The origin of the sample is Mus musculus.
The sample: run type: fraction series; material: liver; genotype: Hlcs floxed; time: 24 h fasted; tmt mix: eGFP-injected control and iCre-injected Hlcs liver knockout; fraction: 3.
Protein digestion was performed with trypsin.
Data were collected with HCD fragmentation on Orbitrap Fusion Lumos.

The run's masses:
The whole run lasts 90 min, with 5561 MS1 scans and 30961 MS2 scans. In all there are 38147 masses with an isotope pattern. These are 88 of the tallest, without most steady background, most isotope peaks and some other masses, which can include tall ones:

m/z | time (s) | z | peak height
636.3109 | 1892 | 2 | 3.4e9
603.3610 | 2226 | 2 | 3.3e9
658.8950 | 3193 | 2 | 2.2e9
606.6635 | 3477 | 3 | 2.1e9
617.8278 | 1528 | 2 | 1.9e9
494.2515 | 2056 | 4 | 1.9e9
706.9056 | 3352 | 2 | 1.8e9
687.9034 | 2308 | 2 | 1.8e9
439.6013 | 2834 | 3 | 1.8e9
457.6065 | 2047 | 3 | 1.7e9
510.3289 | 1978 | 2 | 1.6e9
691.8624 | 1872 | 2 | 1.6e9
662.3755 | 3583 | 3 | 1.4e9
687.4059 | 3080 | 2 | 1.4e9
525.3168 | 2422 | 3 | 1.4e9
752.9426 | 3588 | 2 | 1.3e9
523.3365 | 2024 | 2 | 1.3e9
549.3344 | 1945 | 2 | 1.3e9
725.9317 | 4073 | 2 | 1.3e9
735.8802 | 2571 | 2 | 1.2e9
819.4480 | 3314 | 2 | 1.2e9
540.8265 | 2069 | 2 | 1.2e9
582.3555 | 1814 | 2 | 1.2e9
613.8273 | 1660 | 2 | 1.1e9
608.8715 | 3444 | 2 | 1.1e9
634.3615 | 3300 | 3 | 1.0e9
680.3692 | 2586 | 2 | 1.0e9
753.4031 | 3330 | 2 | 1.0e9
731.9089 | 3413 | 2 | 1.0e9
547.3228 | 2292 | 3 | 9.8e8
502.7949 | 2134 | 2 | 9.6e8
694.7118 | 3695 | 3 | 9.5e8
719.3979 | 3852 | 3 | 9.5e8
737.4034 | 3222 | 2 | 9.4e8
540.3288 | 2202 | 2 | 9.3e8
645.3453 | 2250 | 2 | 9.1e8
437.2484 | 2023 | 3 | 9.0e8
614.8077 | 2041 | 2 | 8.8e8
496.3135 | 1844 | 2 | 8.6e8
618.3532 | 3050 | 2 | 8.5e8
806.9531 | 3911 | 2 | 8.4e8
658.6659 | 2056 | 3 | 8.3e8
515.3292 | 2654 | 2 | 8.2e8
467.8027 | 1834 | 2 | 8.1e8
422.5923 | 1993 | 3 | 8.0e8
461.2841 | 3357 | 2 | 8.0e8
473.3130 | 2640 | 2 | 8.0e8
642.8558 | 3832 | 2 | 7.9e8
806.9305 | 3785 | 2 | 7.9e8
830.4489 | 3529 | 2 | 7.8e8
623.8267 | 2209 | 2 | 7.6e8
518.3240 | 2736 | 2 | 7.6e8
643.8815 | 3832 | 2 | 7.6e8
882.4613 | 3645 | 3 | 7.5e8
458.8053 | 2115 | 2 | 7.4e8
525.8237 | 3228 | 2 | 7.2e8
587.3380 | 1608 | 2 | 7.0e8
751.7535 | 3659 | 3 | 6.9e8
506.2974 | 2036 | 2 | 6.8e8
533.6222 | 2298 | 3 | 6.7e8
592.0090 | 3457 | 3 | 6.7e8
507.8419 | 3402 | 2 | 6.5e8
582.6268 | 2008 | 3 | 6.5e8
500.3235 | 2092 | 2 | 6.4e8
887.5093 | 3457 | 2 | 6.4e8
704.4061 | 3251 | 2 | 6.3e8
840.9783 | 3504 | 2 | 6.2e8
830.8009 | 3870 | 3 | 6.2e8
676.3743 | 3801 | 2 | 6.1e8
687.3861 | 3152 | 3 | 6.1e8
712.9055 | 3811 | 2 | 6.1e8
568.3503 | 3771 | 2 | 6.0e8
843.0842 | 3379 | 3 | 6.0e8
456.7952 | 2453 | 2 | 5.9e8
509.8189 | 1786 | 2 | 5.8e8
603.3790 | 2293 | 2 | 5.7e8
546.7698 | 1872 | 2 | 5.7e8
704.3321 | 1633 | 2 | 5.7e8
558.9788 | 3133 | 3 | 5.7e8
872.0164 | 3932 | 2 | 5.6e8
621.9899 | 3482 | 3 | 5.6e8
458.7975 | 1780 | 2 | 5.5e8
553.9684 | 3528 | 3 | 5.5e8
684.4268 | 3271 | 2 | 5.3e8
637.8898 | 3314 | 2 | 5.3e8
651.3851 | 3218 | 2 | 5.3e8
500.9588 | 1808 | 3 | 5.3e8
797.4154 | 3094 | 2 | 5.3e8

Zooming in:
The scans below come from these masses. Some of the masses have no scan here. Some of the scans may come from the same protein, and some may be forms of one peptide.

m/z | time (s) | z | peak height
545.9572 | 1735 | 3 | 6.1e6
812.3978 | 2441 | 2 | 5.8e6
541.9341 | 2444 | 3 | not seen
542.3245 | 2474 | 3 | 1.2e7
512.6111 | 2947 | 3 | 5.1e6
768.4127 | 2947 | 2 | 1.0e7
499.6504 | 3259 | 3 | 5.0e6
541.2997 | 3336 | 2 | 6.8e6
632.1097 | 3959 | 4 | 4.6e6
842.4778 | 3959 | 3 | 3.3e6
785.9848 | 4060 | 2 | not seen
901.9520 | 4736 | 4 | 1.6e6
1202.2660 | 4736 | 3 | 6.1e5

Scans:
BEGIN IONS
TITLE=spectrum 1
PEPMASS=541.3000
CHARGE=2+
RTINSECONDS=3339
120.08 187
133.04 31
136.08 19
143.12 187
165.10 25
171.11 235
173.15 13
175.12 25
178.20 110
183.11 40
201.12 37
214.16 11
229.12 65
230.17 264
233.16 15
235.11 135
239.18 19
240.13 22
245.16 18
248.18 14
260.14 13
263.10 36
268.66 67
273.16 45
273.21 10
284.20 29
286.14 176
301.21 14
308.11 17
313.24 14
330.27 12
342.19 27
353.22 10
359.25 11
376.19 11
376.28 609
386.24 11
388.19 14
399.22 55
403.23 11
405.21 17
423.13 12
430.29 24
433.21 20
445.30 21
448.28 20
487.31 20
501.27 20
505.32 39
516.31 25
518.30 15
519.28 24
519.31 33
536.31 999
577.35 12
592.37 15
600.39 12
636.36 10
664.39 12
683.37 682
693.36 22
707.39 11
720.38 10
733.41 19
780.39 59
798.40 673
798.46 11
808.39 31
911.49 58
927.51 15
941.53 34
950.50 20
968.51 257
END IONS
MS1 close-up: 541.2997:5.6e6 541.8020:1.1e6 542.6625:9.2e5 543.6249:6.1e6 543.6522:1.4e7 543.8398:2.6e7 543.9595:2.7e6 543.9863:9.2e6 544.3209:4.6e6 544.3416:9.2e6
Assignments:
y1 376.28
y2 536.31
y3 683.37
y4 798.40
y5 911.49
y6 968.51
b2 171.11
b3 284.20
b4 399.22
y1-NH3 359.25
y2-H2O 518.30
y2-NH3 519.28
y4-H2O 780.39
y6-H2O 950.50
a2 143.12
internal LD-CO 201.12
internal LD 229.12
internal DF-CO 235.11
internal DF 263.10
internal GLD 286.14
internal FC[Carbamidomethyl] 308.11
internal LDF 376.19
internal DFC[Carbamidomethyl] 423.13
internal GLDF 433.21
imm(F) 120.08
imm(C(cam)) 133.04
intact tag 230.17
What it could be:
1) IGLDFC[Carbamidomethyl]K[TMT6plex] (confidence 99%)
From: ATP-dependent RNA helicase DDX3Y (Ddx3y, Q62095) (or a close relative)

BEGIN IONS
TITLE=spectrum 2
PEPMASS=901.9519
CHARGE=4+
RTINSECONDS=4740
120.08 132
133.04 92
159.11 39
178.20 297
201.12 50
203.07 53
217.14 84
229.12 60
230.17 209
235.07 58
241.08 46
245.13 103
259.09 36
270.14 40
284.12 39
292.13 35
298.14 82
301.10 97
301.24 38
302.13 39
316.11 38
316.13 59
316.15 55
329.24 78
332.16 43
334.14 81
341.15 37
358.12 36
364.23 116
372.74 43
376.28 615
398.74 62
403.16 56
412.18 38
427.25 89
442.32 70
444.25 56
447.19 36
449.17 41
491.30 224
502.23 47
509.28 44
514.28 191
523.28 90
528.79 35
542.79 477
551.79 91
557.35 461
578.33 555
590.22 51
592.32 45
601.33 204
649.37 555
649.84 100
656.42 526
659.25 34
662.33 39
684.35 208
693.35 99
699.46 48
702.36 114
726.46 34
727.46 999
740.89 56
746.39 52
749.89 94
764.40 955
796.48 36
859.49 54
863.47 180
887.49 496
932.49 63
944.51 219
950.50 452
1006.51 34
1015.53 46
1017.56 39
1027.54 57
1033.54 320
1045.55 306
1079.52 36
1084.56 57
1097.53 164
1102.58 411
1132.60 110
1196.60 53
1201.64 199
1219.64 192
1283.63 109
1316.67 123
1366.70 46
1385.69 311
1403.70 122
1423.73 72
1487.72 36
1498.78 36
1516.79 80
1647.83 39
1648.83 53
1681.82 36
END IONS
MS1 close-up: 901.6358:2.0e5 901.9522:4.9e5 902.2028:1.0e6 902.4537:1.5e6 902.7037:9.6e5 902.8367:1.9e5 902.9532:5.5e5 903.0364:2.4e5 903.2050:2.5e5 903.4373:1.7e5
Assignments:
y1 376.28
y2 491.30
y3 578.33
y4 649.37
y5 764.40
y6 863.47
y7 950.50
y8 1097.53
y9 1196.60
y10 1283.63
y12 1487.72
b1 329.24
b2 442.32
b3 557.35
b4 656.42
b5 727.46
b6 887.49
b7 944.51
b8 1045.55
b9 1102.58
b10 1201.64
b11 1316.67
b12 1403.70
b13 1516.79
b14 1647.83
y5-H2O 746.39
y7-H2O 932.49
y8-CH4SO 1033.54
y8-H2O 1079.52
y9-CH4SO 1132.60
y10-CH4SO 1219.64
y11-CH4SO 1366.70
y12-CH4SO 1423.73
y14-CH4SO 1681.82
b8-H2O 1027.54
b9-H2O 1084.56
b12-H2O 1385.69
b13-H2O 1498.78
a1 301.24
a5 699.46
a6 859.49
a8 1017.56
internal SI 201.12
internal DS 203.07
internal IM-CO 217.14
internal LD 229.12
internal M[Oxidation]S 235.07
internal EE-H2O 241.08
internal IM 245.13
internal EE 259.09
internal VDS-H2O 284.12
internal GFS 292.13
internal DSI-H2O 298.14
internal VDS 302.13
internal EEG 316.11
internal DSI 316.15
internal SIM 332.16
internal EGF 334.14
internal DSIM 447.19
internal M[Oxidation]SVD 449.17
imm(F) 120.08
imm(C(cam)) 133.04
intact tag 230.17
b14 iso1 1648.83
What it could be:
1) [TMT6plex]-VLDVAC[Carbamidomethyl]GTGVDSIMLVEEGFSVM[Oxidation]SVDASDK[TMT6plex] (confidence 99%)
From: Glycine N-methyltransferase (Gnmt, Q9QXF8)

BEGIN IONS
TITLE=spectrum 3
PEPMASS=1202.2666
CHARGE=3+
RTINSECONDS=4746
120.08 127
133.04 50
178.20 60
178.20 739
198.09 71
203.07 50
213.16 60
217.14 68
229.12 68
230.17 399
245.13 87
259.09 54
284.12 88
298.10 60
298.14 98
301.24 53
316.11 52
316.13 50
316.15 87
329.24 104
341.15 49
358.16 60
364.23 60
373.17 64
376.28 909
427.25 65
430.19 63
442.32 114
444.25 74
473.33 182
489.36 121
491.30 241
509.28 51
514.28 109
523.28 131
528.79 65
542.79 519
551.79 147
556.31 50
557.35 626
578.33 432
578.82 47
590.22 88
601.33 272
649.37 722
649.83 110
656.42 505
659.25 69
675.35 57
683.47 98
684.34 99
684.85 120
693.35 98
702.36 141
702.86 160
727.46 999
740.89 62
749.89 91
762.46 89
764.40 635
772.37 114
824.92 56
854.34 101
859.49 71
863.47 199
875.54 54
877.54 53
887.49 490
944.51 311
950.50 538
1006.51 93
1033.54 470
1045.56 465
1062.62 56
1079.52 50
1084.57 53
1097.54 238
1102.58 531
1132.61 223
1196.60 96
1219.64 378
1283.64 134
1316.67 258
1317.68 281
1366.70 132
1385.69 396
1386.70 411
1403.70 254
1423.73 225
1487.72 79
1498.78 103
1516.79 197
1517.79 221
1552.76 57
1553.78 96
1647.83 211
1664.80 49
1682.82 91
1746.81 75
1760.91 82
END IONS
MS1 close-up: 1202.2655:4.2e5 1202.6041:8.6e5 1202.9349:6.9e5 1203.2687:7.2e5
Same neutral mass as scan 2, at another charge and at about the same time. Recurring here: scan 2's y4, y5, y6, y7, y8, y9, y10 and y12.
Assignments:
y1 376.28
y2 491.30
y3 578.33
y4 649.37
y5 764.40
y6 863.47
y7 950.50
y8 1097.54
y9 1196.60
y10 1283.64
y12 1487.72
b1 329.24
b2 442.32
b3 557.35
b4 656.42
b5 727.46
b6 887.49
b7 944.51
b8 1045.56
b9 1102.58
b11 1316.67
b12 1403.70
b13 1516.79
b14 1647.83
b15 1760.91
y8-CH4SO 1033.54
y8-H2O 1079.52
y9-CH4SO 1132.61
y10-CH4SO 1219.64
y11-CH4SO 1366.70
y12-CH4SO 1423.73
y13-CH4SO 1552.76
b9-H2O 1084.57
b12-H2O 1385.69
b13-H2O 1498.78
a1 301.24
a6 859.49
internal DS 203.07
internal LV 213.16
internal IM-CO 217.14
internal LD 229.12
internal IM 245.13
internal EE 259.09
internal EEG-H2O 298.10
internal DSI-H2O 298.14
internal EEG 316.11
internal DSI 316.15
internal VEE 358.16
internal TGVD 373.17
imm(F) 120.08
imm(C(cam)) 133.04
intact tag 230.17
b11 iso1 1317.68
b12-H2O iso1 1386.70
b13 iso1 1517.79
y13-CH4SO iso1 1553.78
What it could be:
1) [TMT6plex]-VLDVAC[Carbamidomethyl]GTGVDSIMLVEEGFSVM[Oxidation]SVDASDK[TMT6plex] (confidence 99%)
From: Glycine N-methyltransferase (Gnmt, Q9QXF8)

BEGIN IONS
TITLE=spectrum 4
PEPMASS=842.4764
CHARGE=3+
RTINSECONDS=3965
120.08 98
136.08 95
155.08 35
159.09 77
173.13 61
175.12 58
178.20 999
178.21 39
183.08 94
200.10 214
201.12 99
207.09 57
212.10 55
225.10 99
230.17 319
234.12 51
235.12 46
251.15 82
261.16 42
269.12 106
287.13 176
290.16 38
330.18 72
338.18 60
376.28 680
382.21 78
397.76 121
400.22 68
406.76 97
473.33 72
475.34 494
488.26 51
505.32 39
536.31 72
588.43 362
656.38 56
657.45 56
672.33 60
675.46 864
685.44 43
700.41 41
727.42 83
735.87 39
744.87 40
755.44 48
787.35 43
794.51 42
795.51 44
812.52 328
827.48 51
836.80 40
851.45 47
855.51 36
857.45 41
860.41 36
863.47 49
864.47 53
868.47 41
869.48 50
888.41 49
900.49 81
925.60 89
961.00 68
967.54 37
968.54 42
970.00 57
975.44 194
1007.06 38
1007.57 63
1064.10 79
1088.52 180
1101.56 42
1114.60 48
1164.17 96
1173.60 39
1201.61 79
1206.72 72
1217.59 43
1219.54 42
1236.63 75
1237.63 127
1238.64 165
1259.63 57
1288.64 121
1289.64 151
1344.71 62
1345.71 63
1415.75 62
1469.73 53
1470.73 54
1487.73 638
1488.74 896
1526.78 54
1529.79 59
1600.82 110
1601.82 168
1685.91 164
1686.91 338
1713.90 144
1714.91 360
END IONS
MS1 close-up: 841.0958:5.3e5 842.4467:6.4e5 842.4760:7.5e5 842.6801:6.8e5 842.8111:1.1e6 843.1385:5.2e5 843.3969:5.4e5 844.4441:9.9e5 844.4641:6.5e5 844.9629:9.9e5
Assignments:
y1 376.28
y2 475.34
y3 588.43
y4 675.46
y5 812.52
y5++ 406.76
y6 925.60
y13++ 855.51
y16++ 1007.06
b2 200.10
b3 287.13
b4 400.22
b10 1101.56
b12 1259.63
b14 1487.73
b15 1600.82
b16 1713.90
b16++ 857.45
y4-H2O 657.45
y5-H2O 794.51
y5-H2O++ 397.76
b2-NH3 183.08
b3-H2O 269.12
b4-H2O 382.21
b14-H2O 1469.73
a16 1685.91
prec-NH3+++ 836.80
internal SL-CO 173.13
internal SL 201.12
internal HS-H2O 207.09
internal HS 225.10
internal LH 251.15
internal LHS 338.18
intact tag 230.17
y16++ iso1 1007.57
b14-H2O iso1 1470.73
b14 iso1 1488.74
b15 iso1 1601.82
What it could be:
1) AQSLLSTDREASIDILHSIVK[TMT6plex] (confidence 99%)
From: 26S proteasome non-ATPase regulatory subunit 11 (Psmd11, Q8BG32)

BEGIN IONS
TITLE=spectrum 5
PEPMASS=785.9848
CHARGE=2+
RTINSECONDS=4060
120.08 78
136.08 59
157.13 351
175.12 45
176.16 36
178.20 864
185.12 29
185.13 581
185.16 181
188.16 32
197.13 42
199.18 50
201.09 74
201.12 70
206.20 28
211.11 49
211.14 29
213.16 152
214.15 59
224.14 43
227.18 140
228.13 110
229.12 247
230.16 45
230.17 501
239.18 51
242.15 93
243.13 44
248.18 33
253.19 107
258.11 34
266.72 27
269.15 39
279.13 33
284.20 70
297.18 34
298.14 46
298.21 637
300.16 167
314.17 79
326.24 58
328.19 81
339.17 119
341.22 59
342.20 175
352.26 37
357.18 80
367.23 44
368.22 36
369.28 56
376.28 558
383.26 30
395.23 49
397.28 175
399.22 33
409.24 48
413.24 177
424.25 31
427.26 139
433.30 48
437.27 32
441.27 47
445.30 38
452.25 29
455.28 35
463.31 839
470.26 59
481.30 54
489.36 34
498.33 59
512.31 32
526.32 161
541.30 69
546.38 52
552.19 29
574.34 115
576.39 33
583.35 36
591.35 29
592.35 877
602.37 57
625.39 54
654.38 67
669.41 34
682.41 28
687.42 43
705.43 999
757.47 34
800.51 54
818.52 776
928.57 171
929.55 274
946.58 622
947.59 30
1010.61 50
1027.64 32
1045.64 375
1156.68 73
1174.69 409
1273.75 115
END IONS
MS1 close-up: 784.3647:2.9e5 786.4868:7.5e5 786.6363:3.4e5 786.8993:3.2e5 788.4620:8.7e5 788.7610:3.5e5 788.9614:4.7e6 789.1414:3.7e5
Assignments:
y1 376.28
y2 463.31
y3 592.35
y4 705.43
y5 818.52
y6 946.58
y7 1045.64
y8 1174.69
y9 1273.75
b2 185.13
b3 298.21
b4 397.28
b5 526.32
b6 625.39
y2-H2O 445.30
y3-H2O 574.34
y4-H2O 687.42
y5-H2O 800.51
y6-H2O 928.57
y6-NH3 929.55
y7-H2O 1027.64
y8-H2O 1156.68
a2 157.13
a4 369.28
a5 498.33
internal LV-CO 185.16
internal LL-CO 199.18
internal VE-CO 201.12
internal VE-H2O 211.11
internal LV 213.16
internal QL-CO 214.15
internal LL 227.18
internal VQ 228.13
internal VE 229.12
internal QL 242.15
internal LE 243.13
internal LLV 326.24
internal VEV 328.19
internal EVQ-H2O 339.17
internal VQL 341.22
internal LVE 342.20
internal EVQ 357.18
internal LVEV 441.27
internal LLVE 455.28
internal EVQL 470.26
intact tag 230.17
What it could be:
1) ALLVEVQLLESK[TMT6plex] (confidence 99%)
From: 26S proteasome non-ATPase regulatory subunit 11 (Psmd11, Q8BG32)

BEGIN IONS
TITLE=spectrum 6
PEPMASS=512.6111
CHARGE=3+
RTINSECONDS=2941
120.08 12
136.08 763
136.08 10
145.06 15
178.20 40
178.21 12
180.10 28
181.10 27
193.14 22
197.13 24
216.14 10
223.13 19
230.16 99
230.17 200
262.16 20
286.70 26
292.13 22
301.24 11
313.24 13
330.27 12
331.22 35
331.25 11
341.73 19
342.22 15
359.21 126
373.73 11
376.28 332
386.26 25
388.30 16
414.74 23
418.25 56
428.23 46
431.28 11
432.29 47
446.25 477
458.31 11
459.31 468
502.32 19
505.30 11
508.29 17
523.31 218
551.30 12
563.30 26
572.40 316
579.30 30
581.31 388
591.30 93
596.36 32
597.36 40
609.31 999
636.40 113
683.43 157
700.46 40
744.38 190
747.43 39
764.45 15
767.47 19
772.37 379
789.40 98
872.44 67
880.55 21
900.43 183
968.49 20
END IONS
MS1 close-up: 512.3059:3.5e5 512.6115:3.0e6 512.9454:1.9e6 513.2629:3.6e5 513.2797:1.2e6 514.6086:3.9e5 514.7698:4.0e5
Assignments:
y1 376.28
y2 523.31
y2++ 262.16
y3 636.40
y4 764.45
b1 359.21
b2 446.25
b3 609.31
b4 772.37
b5 900.43
y2-CH4SO 459.31
y2-H2O 505.30
y2-CH4SO++ 230.16
y3-CH4SO 572.40
y4-CH4SO 700.46
y4-NH3 747.43
b2-H2O 428.23
b3-H2O 591.30
a1 331.22
a2 418.25
a3 581.31
a4 744.38
a5 872.44
internal YQ 292.13
imm(Y) 136.08
intact tag 230.17
What it could be:
1) [TMT6plex]-ESYYQLM[Oxidation]K[TMT6plex] (confidence 99%)
From: Spermidine synthase (Srm, Q64674)

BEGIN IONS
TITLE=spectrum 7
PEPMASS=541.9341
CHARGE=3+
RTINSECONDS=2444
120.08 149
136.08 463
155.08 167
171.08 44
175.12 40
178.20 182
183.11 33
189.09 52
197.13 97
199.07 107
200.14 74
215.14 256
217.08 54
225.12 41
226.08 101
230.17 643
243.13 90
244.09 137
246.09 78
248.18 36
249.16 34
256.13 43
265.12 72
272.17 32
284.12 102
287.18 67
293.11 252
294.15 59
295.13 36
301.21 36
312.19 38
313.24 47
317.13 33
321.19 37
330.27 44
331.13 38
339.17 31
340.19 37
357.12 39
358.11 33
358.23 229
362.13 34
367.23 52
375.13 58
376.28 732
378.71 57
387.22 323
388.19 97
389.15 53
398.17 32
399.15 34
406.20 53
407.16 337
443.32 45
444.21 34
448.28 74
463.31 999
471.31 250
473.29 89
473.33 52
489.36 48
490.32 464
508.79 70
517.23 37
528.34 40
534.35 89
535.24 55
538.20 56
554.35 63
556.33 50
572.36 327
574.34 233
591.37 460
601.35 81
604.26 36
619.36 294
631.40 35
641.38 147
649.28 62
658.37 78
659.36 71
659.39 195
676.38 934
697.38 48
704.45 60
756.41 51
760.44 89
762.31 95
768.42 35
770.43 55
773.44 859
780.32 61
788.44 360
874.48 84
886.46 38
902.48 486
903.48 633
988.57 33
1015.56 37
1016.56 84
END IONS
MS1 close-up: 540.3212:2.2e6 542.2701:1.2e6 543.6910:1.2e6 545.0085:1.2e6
Assignments:
y1 376.28
y2 490.32
y3 619.36
y4 676.38
y5 773.44
y5++ 387.22
b2 243.13
b3 406.20
b4 535.24
b5 649.28
b6 780.32
y2-NH3 473.29
y3-H2O 601.35
y4-H2O 658.37
y4-NH3 659.36
y5-NH3 756.41
y5-NH3++ 378.71
b2-H2O 225.12
b3-H2O 388.19
b4-H2O 517.23
b6-H2O 762.31
a2 215.14
internal PGE 284.12
internal NMA 317.13
internal ENM-H2O 357.12
internal ENM 375.13
internal YEN-H2O 389.15
internal PGEN 398.17
internal YEN 407.16
internal YENM 538.20
imm(Y) 136.08
intact tag 230.17
What it could be:
1) EIYENMAPGENK[TMT6plex] (confidence 99%)
From: 26S proteasome non-ATPase regulatory subunit 2 (Psmd2, Q8VDM4)

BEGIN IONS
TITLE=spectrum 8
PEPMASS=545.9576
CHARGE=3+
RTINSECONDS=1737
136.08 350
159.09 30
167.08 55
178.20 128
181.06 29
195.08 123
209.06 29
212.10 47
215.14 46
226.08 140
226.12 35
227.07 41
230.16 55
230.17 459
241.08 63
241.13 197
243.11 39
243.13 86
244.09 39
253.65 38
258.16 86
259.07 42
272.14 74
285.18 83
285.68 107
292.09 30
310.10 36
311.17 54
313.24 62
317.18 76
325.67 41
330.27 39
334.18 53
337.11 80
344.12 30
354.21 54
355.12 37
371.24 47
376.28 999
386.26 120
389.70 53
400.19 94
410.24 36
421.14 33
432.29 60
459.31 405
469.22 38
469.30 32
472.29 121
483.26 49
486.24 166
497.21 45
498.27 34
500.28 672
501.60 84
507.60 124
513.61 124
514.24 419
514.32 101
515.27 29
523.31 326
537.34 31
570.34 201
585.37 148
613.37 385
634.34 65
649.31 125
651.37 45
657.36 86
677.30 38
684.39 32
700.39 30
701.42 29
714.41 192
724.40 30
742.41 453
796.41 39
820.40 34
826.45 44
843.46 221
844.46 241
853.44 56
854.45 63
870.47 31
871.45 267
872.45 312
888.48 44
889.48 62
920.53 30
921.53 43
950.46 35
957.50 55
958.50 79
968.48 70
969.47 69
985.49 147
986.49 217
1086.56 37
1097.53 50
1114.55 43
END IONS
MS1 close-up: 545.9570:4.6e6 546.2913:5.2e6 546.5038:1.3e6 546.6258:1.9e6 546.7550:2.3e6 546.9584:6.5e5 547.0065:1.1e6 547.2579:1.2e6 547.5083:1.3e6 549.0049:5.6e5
Assignments:
y1 376.28
y2 523.31
y3 651.37
b2 258.16
b3 371.24
b4 500.28
b5 613.37
b6 742.41
b7 871.45
b8 985.49
y2-CH4SO 459.31
y2-NH3++ 253.65
y3-NH3 634.34
y4-CH4SO 701.42
b2-NH3 241.13
b3-NH3 354.21
b4-NH3 483.26
b6-H2O 724.40
b7-H2O 853.44
a2 230.16
a4 472.29
a5 585.37
a6 714.41
a7 843.46
a8 957.50
intact tag 230.17
What it could be:
1) TRLELEENQM[Oxidation]K[TMT6plex] (confidence 99%)
From: ATP-binding cassette sub-family F member 2 (Abcf2, Q99LE6)

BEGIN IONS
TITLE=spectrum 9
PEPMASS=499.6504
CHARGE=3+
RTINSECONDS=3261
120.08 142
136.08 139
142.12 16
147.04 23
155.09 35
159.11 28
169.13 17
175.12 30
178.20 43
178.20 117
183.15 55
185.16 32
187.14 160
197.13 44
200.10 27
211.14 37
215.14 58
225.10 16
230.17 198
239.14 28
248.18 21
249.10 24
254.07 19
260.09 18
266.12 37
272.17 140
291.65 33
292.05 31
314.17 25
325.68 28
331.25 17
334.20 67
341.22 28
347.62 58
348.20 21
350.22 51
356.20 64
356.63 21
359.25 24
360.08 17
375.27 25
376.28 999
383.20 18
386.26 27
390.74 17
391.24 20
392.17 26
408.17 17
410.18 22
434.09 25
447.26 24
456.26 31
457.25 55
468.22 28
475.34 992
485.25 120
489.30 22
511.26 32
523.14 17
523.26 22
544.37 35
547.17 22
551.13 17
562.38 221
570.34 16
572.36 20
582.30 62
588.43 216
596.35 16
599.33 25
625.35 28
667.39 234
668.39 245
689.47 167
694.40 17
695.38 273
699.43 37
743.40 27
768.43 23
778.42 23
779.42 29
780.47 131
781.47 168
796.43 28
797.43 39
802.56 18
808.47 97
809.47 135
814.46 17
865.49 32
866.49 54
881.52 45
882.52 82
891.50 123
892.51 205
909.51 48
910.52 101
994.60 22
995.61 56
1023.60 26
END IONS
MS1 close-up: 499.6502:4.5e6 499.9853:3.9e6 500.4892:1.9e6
Assignments:
y1 376.28
y2 475.34
y3 588.43
y4 689.47
y5 802.56
b2 200.10
b3 356.20
b4 485.25
b5 582.30
b5++ 291.65
b6 695.38
b6++ 348.20
b7 808.47
b8 909.51
y1-NH3 359.25
b4-NH3 468.22
b8-H2O 891.50
a4 457.25
a6 667.39
a7 780.47
a8 881.52
internal PL-CO 183.15
internal LT-CO 187.14
internal LT-H2O 197.13
internal PL 211.14
internal LT 215.14
internal REP 383.20
internal QREP 511.26
intact tag 230.17
What it could be:
1) AQREPLLTLVK[TMT6plex] (confidence 99%)
From: 26S proteasome non-ATPase regulatory subunit 2 (Psmd2, Q8VDM4)

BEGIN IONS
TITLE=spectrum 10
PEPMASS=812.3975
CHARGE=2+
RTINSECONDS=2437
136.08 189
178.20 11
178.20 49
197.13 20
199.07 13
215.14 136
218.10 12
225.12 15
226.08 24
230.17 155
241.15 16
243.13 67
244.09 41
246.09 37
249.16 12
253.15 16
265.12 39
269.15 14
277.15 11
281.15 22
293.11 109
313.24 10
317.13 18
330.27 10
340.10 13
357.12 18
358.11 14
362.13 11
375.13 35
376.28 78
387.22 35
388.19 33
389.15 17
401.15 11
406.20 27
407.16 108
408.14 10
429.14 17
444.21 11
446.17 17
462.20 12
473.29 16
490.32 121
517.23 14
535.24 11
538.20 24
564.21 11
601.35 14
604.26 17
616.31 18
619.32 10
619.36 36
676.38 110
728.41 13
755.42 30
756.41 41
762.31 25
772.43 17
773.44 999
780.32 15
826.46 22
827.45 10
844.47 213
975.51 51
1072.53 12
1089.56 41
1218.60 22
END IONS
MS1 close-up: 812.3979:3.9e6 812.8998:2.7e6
The same neutral mass as scan 7, in a different charge state and at about the same time. Recurring here: that scan's b3, b4, b6, y1, y2, y3, y4 and y5.
Assignments:
y1 376.28
y2 490.32
y3 619.36
y4 676.38
y5 773.44
y6 844.47
y7 975.51
y8 1089.56
y9 1218.60
b2 243.13
b3 406.20
b4 535.24
b6 780.32
y2-NH3 473.29
y3-H2O 601.35
y5-H2O 755.42
y5-NH3 756.41
y6-H2O 826.46
y6-NH3 827.45
y8-NH3 1072.53
b2-H2O 225.12
b3-H2O 388.19
b4-H2O 517.23
b6-H2O 762.31
a2 215.14
internal NM-CO 218.10
internal EN-H2O 226.08
internal EN 244.09
internal NM 246.09
internal IY-CO 249.16
internal YE-CO 265.12
internal IY 277.15
internal YE 293.11
internal NMA 317.13
internal ENM-H2O 357.12
internal ENM 375.13
internal YEN-H2O 389.15
internal YEN 407.16
internal ENMA 446.17
internal YENM 538.20
imm(Y) 136.08
intact tag 230.17
What it could be:
1) EIYENMAPGENK[TMT6plex] (confidence 99%)
From: 26S proteasome non-ATPase regulatory subunit 2 (Psmd2, Q8VDM4)

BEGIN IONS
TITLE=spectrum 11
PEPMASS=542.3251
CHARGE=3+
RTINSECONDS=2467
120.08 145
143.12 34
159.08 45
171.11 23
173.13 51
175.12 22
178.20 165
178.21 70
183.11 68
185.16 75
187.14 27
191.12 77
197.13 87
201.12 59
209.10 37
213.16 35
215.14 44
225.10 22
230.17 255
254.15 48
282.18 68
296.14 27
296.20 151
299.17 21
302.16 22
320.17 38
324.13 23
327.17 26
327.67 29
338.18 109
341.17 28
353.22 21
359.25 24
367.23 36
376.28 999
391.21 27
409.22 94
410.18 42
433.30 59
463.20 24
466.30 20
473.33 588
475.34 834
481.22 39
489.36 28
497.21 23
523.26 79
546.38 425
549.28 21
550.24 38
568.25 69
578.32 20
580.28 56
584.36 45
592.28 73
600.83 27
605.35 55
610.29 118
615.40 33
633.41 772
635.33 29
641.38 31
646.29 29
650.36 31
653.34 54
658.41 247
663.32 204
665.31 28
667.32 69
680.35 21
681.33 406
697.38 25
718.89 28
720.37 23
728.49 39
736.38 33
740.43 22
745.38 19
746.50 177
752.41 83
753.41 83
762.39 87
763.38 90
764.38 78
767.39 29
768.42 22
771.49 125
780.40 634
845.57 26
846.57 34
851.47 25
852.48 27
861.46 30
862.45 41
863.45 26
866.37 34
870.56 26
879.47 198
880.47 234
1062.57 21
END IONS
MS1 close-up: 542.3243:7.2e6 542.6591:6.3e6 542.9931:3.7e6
Assignments:
y1 376.28
y2 475.34
y3 546.38
y4 633.41
y5 746.50
y6 845.57
b2 201.12
b3 338.18
b4 409.22
b5 523.26
b6 610.29
b7 681.33
b7++ 341.17
b8 780.40
b9 879.47
y1-NH3 359.25
y4-H2O 615.40
y5-H2O 728.49
b2-H2O 183.11
b3-H2O 320.17
b4-H2O 391.21
b6-H2O 592.28
b7-H2O 663.32
b8-H2O 762.39
b9-H2O 861.46
a2 173.13
a7 653.34
a8 752.41
a9 851.47
internal AV-CO 143.12
internal SA 159.08
internal AV 171.11
internal VL-CO 185.16
internal HA 209.10
internal VL 213.16
internal SH 225.10
internal SHA 296.14
internal SHAN 410.18
intact tag 230.17
a9 iso1 852.48
What it could be:
1) LSHANSAVVLSAVK[TMT6plex] (confidence 99%)
From: AP-1 complex subunit beta-1 (Ap1b1, O35643) (or a close relative)

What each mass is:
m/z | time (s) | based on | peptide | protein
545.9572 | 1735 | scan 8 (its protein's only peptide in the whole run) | TRLELEENQM[Oxidation]K[TMT6plex] | Abcf2 (rests on one peptide)
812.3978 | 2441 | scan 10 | EIYENMAPGENK[TMT6plex] | Psmd2
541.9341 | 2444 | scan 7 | EIYENMAPGENK[TMT6plex] | Psmd2
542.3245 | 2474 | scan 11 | LSHANSAVVLSAVK[TMT6plex] | Ap1b1 (or a close relative)
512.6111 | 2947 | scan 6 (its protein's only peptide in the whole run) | [TMT6plex]-ESYYQLM[Oxidation]K[TMT6plex] | Srm (rests on one peptide)
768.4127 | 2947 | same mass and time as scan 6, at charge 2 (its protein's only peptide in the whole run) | [TMT6plex]-ESYYQLM[Oxidation]K[TMT6plex] | Srm (rests on one peptide)
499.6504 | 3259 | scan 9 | AQREPLLTLVK[TMT6plex] | Psmd2
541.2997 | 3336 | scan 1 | IGLDFC[Carbamidomethyl]K[TMT6plex] | Ddx3y (or a close relative)
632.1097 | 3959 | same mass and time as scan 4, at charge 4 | AQSLLSTDREASIDILHSIVK[TMT6plex] | Psmd11
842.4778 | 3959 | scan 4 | AQSLLSTDREASIDILHSIVK[TMT6plex] | Psmd11
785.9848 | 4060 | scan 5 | ALLVEVQLLESK[TMT6plex] | Psmd11
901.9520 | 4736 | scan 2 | [TMT6plex]-VLDVAC[Carbamidomethyl]GTGVDSIMLVEEGFSVM[Oxidation]SVDASDK[TMT6plex] | Gnmt
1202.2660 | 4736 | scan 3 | [TMT6plex]-VLDVAC[Carbamidomethyl]GTGVDSIMLVEEGFSVM[Oxidation]SVDASDK[TMT6plex] | Gnmt

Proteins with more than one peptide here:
- Scans 4 and 5: 2 peptides of 26S proteasome non-ATPase regulatory subunit 11 (Psmd11, Q8BG32). These scans cover residues 12-32 and 164-175 of its 422 residues.
- Scans 7, 9 and 10: 2 peptides of 26S proteasome non-ATPase regulatory subunit 2 (Psmd2, Q8VDM4). These scans cover residues 108-119 and 179-189 of its 908 residues.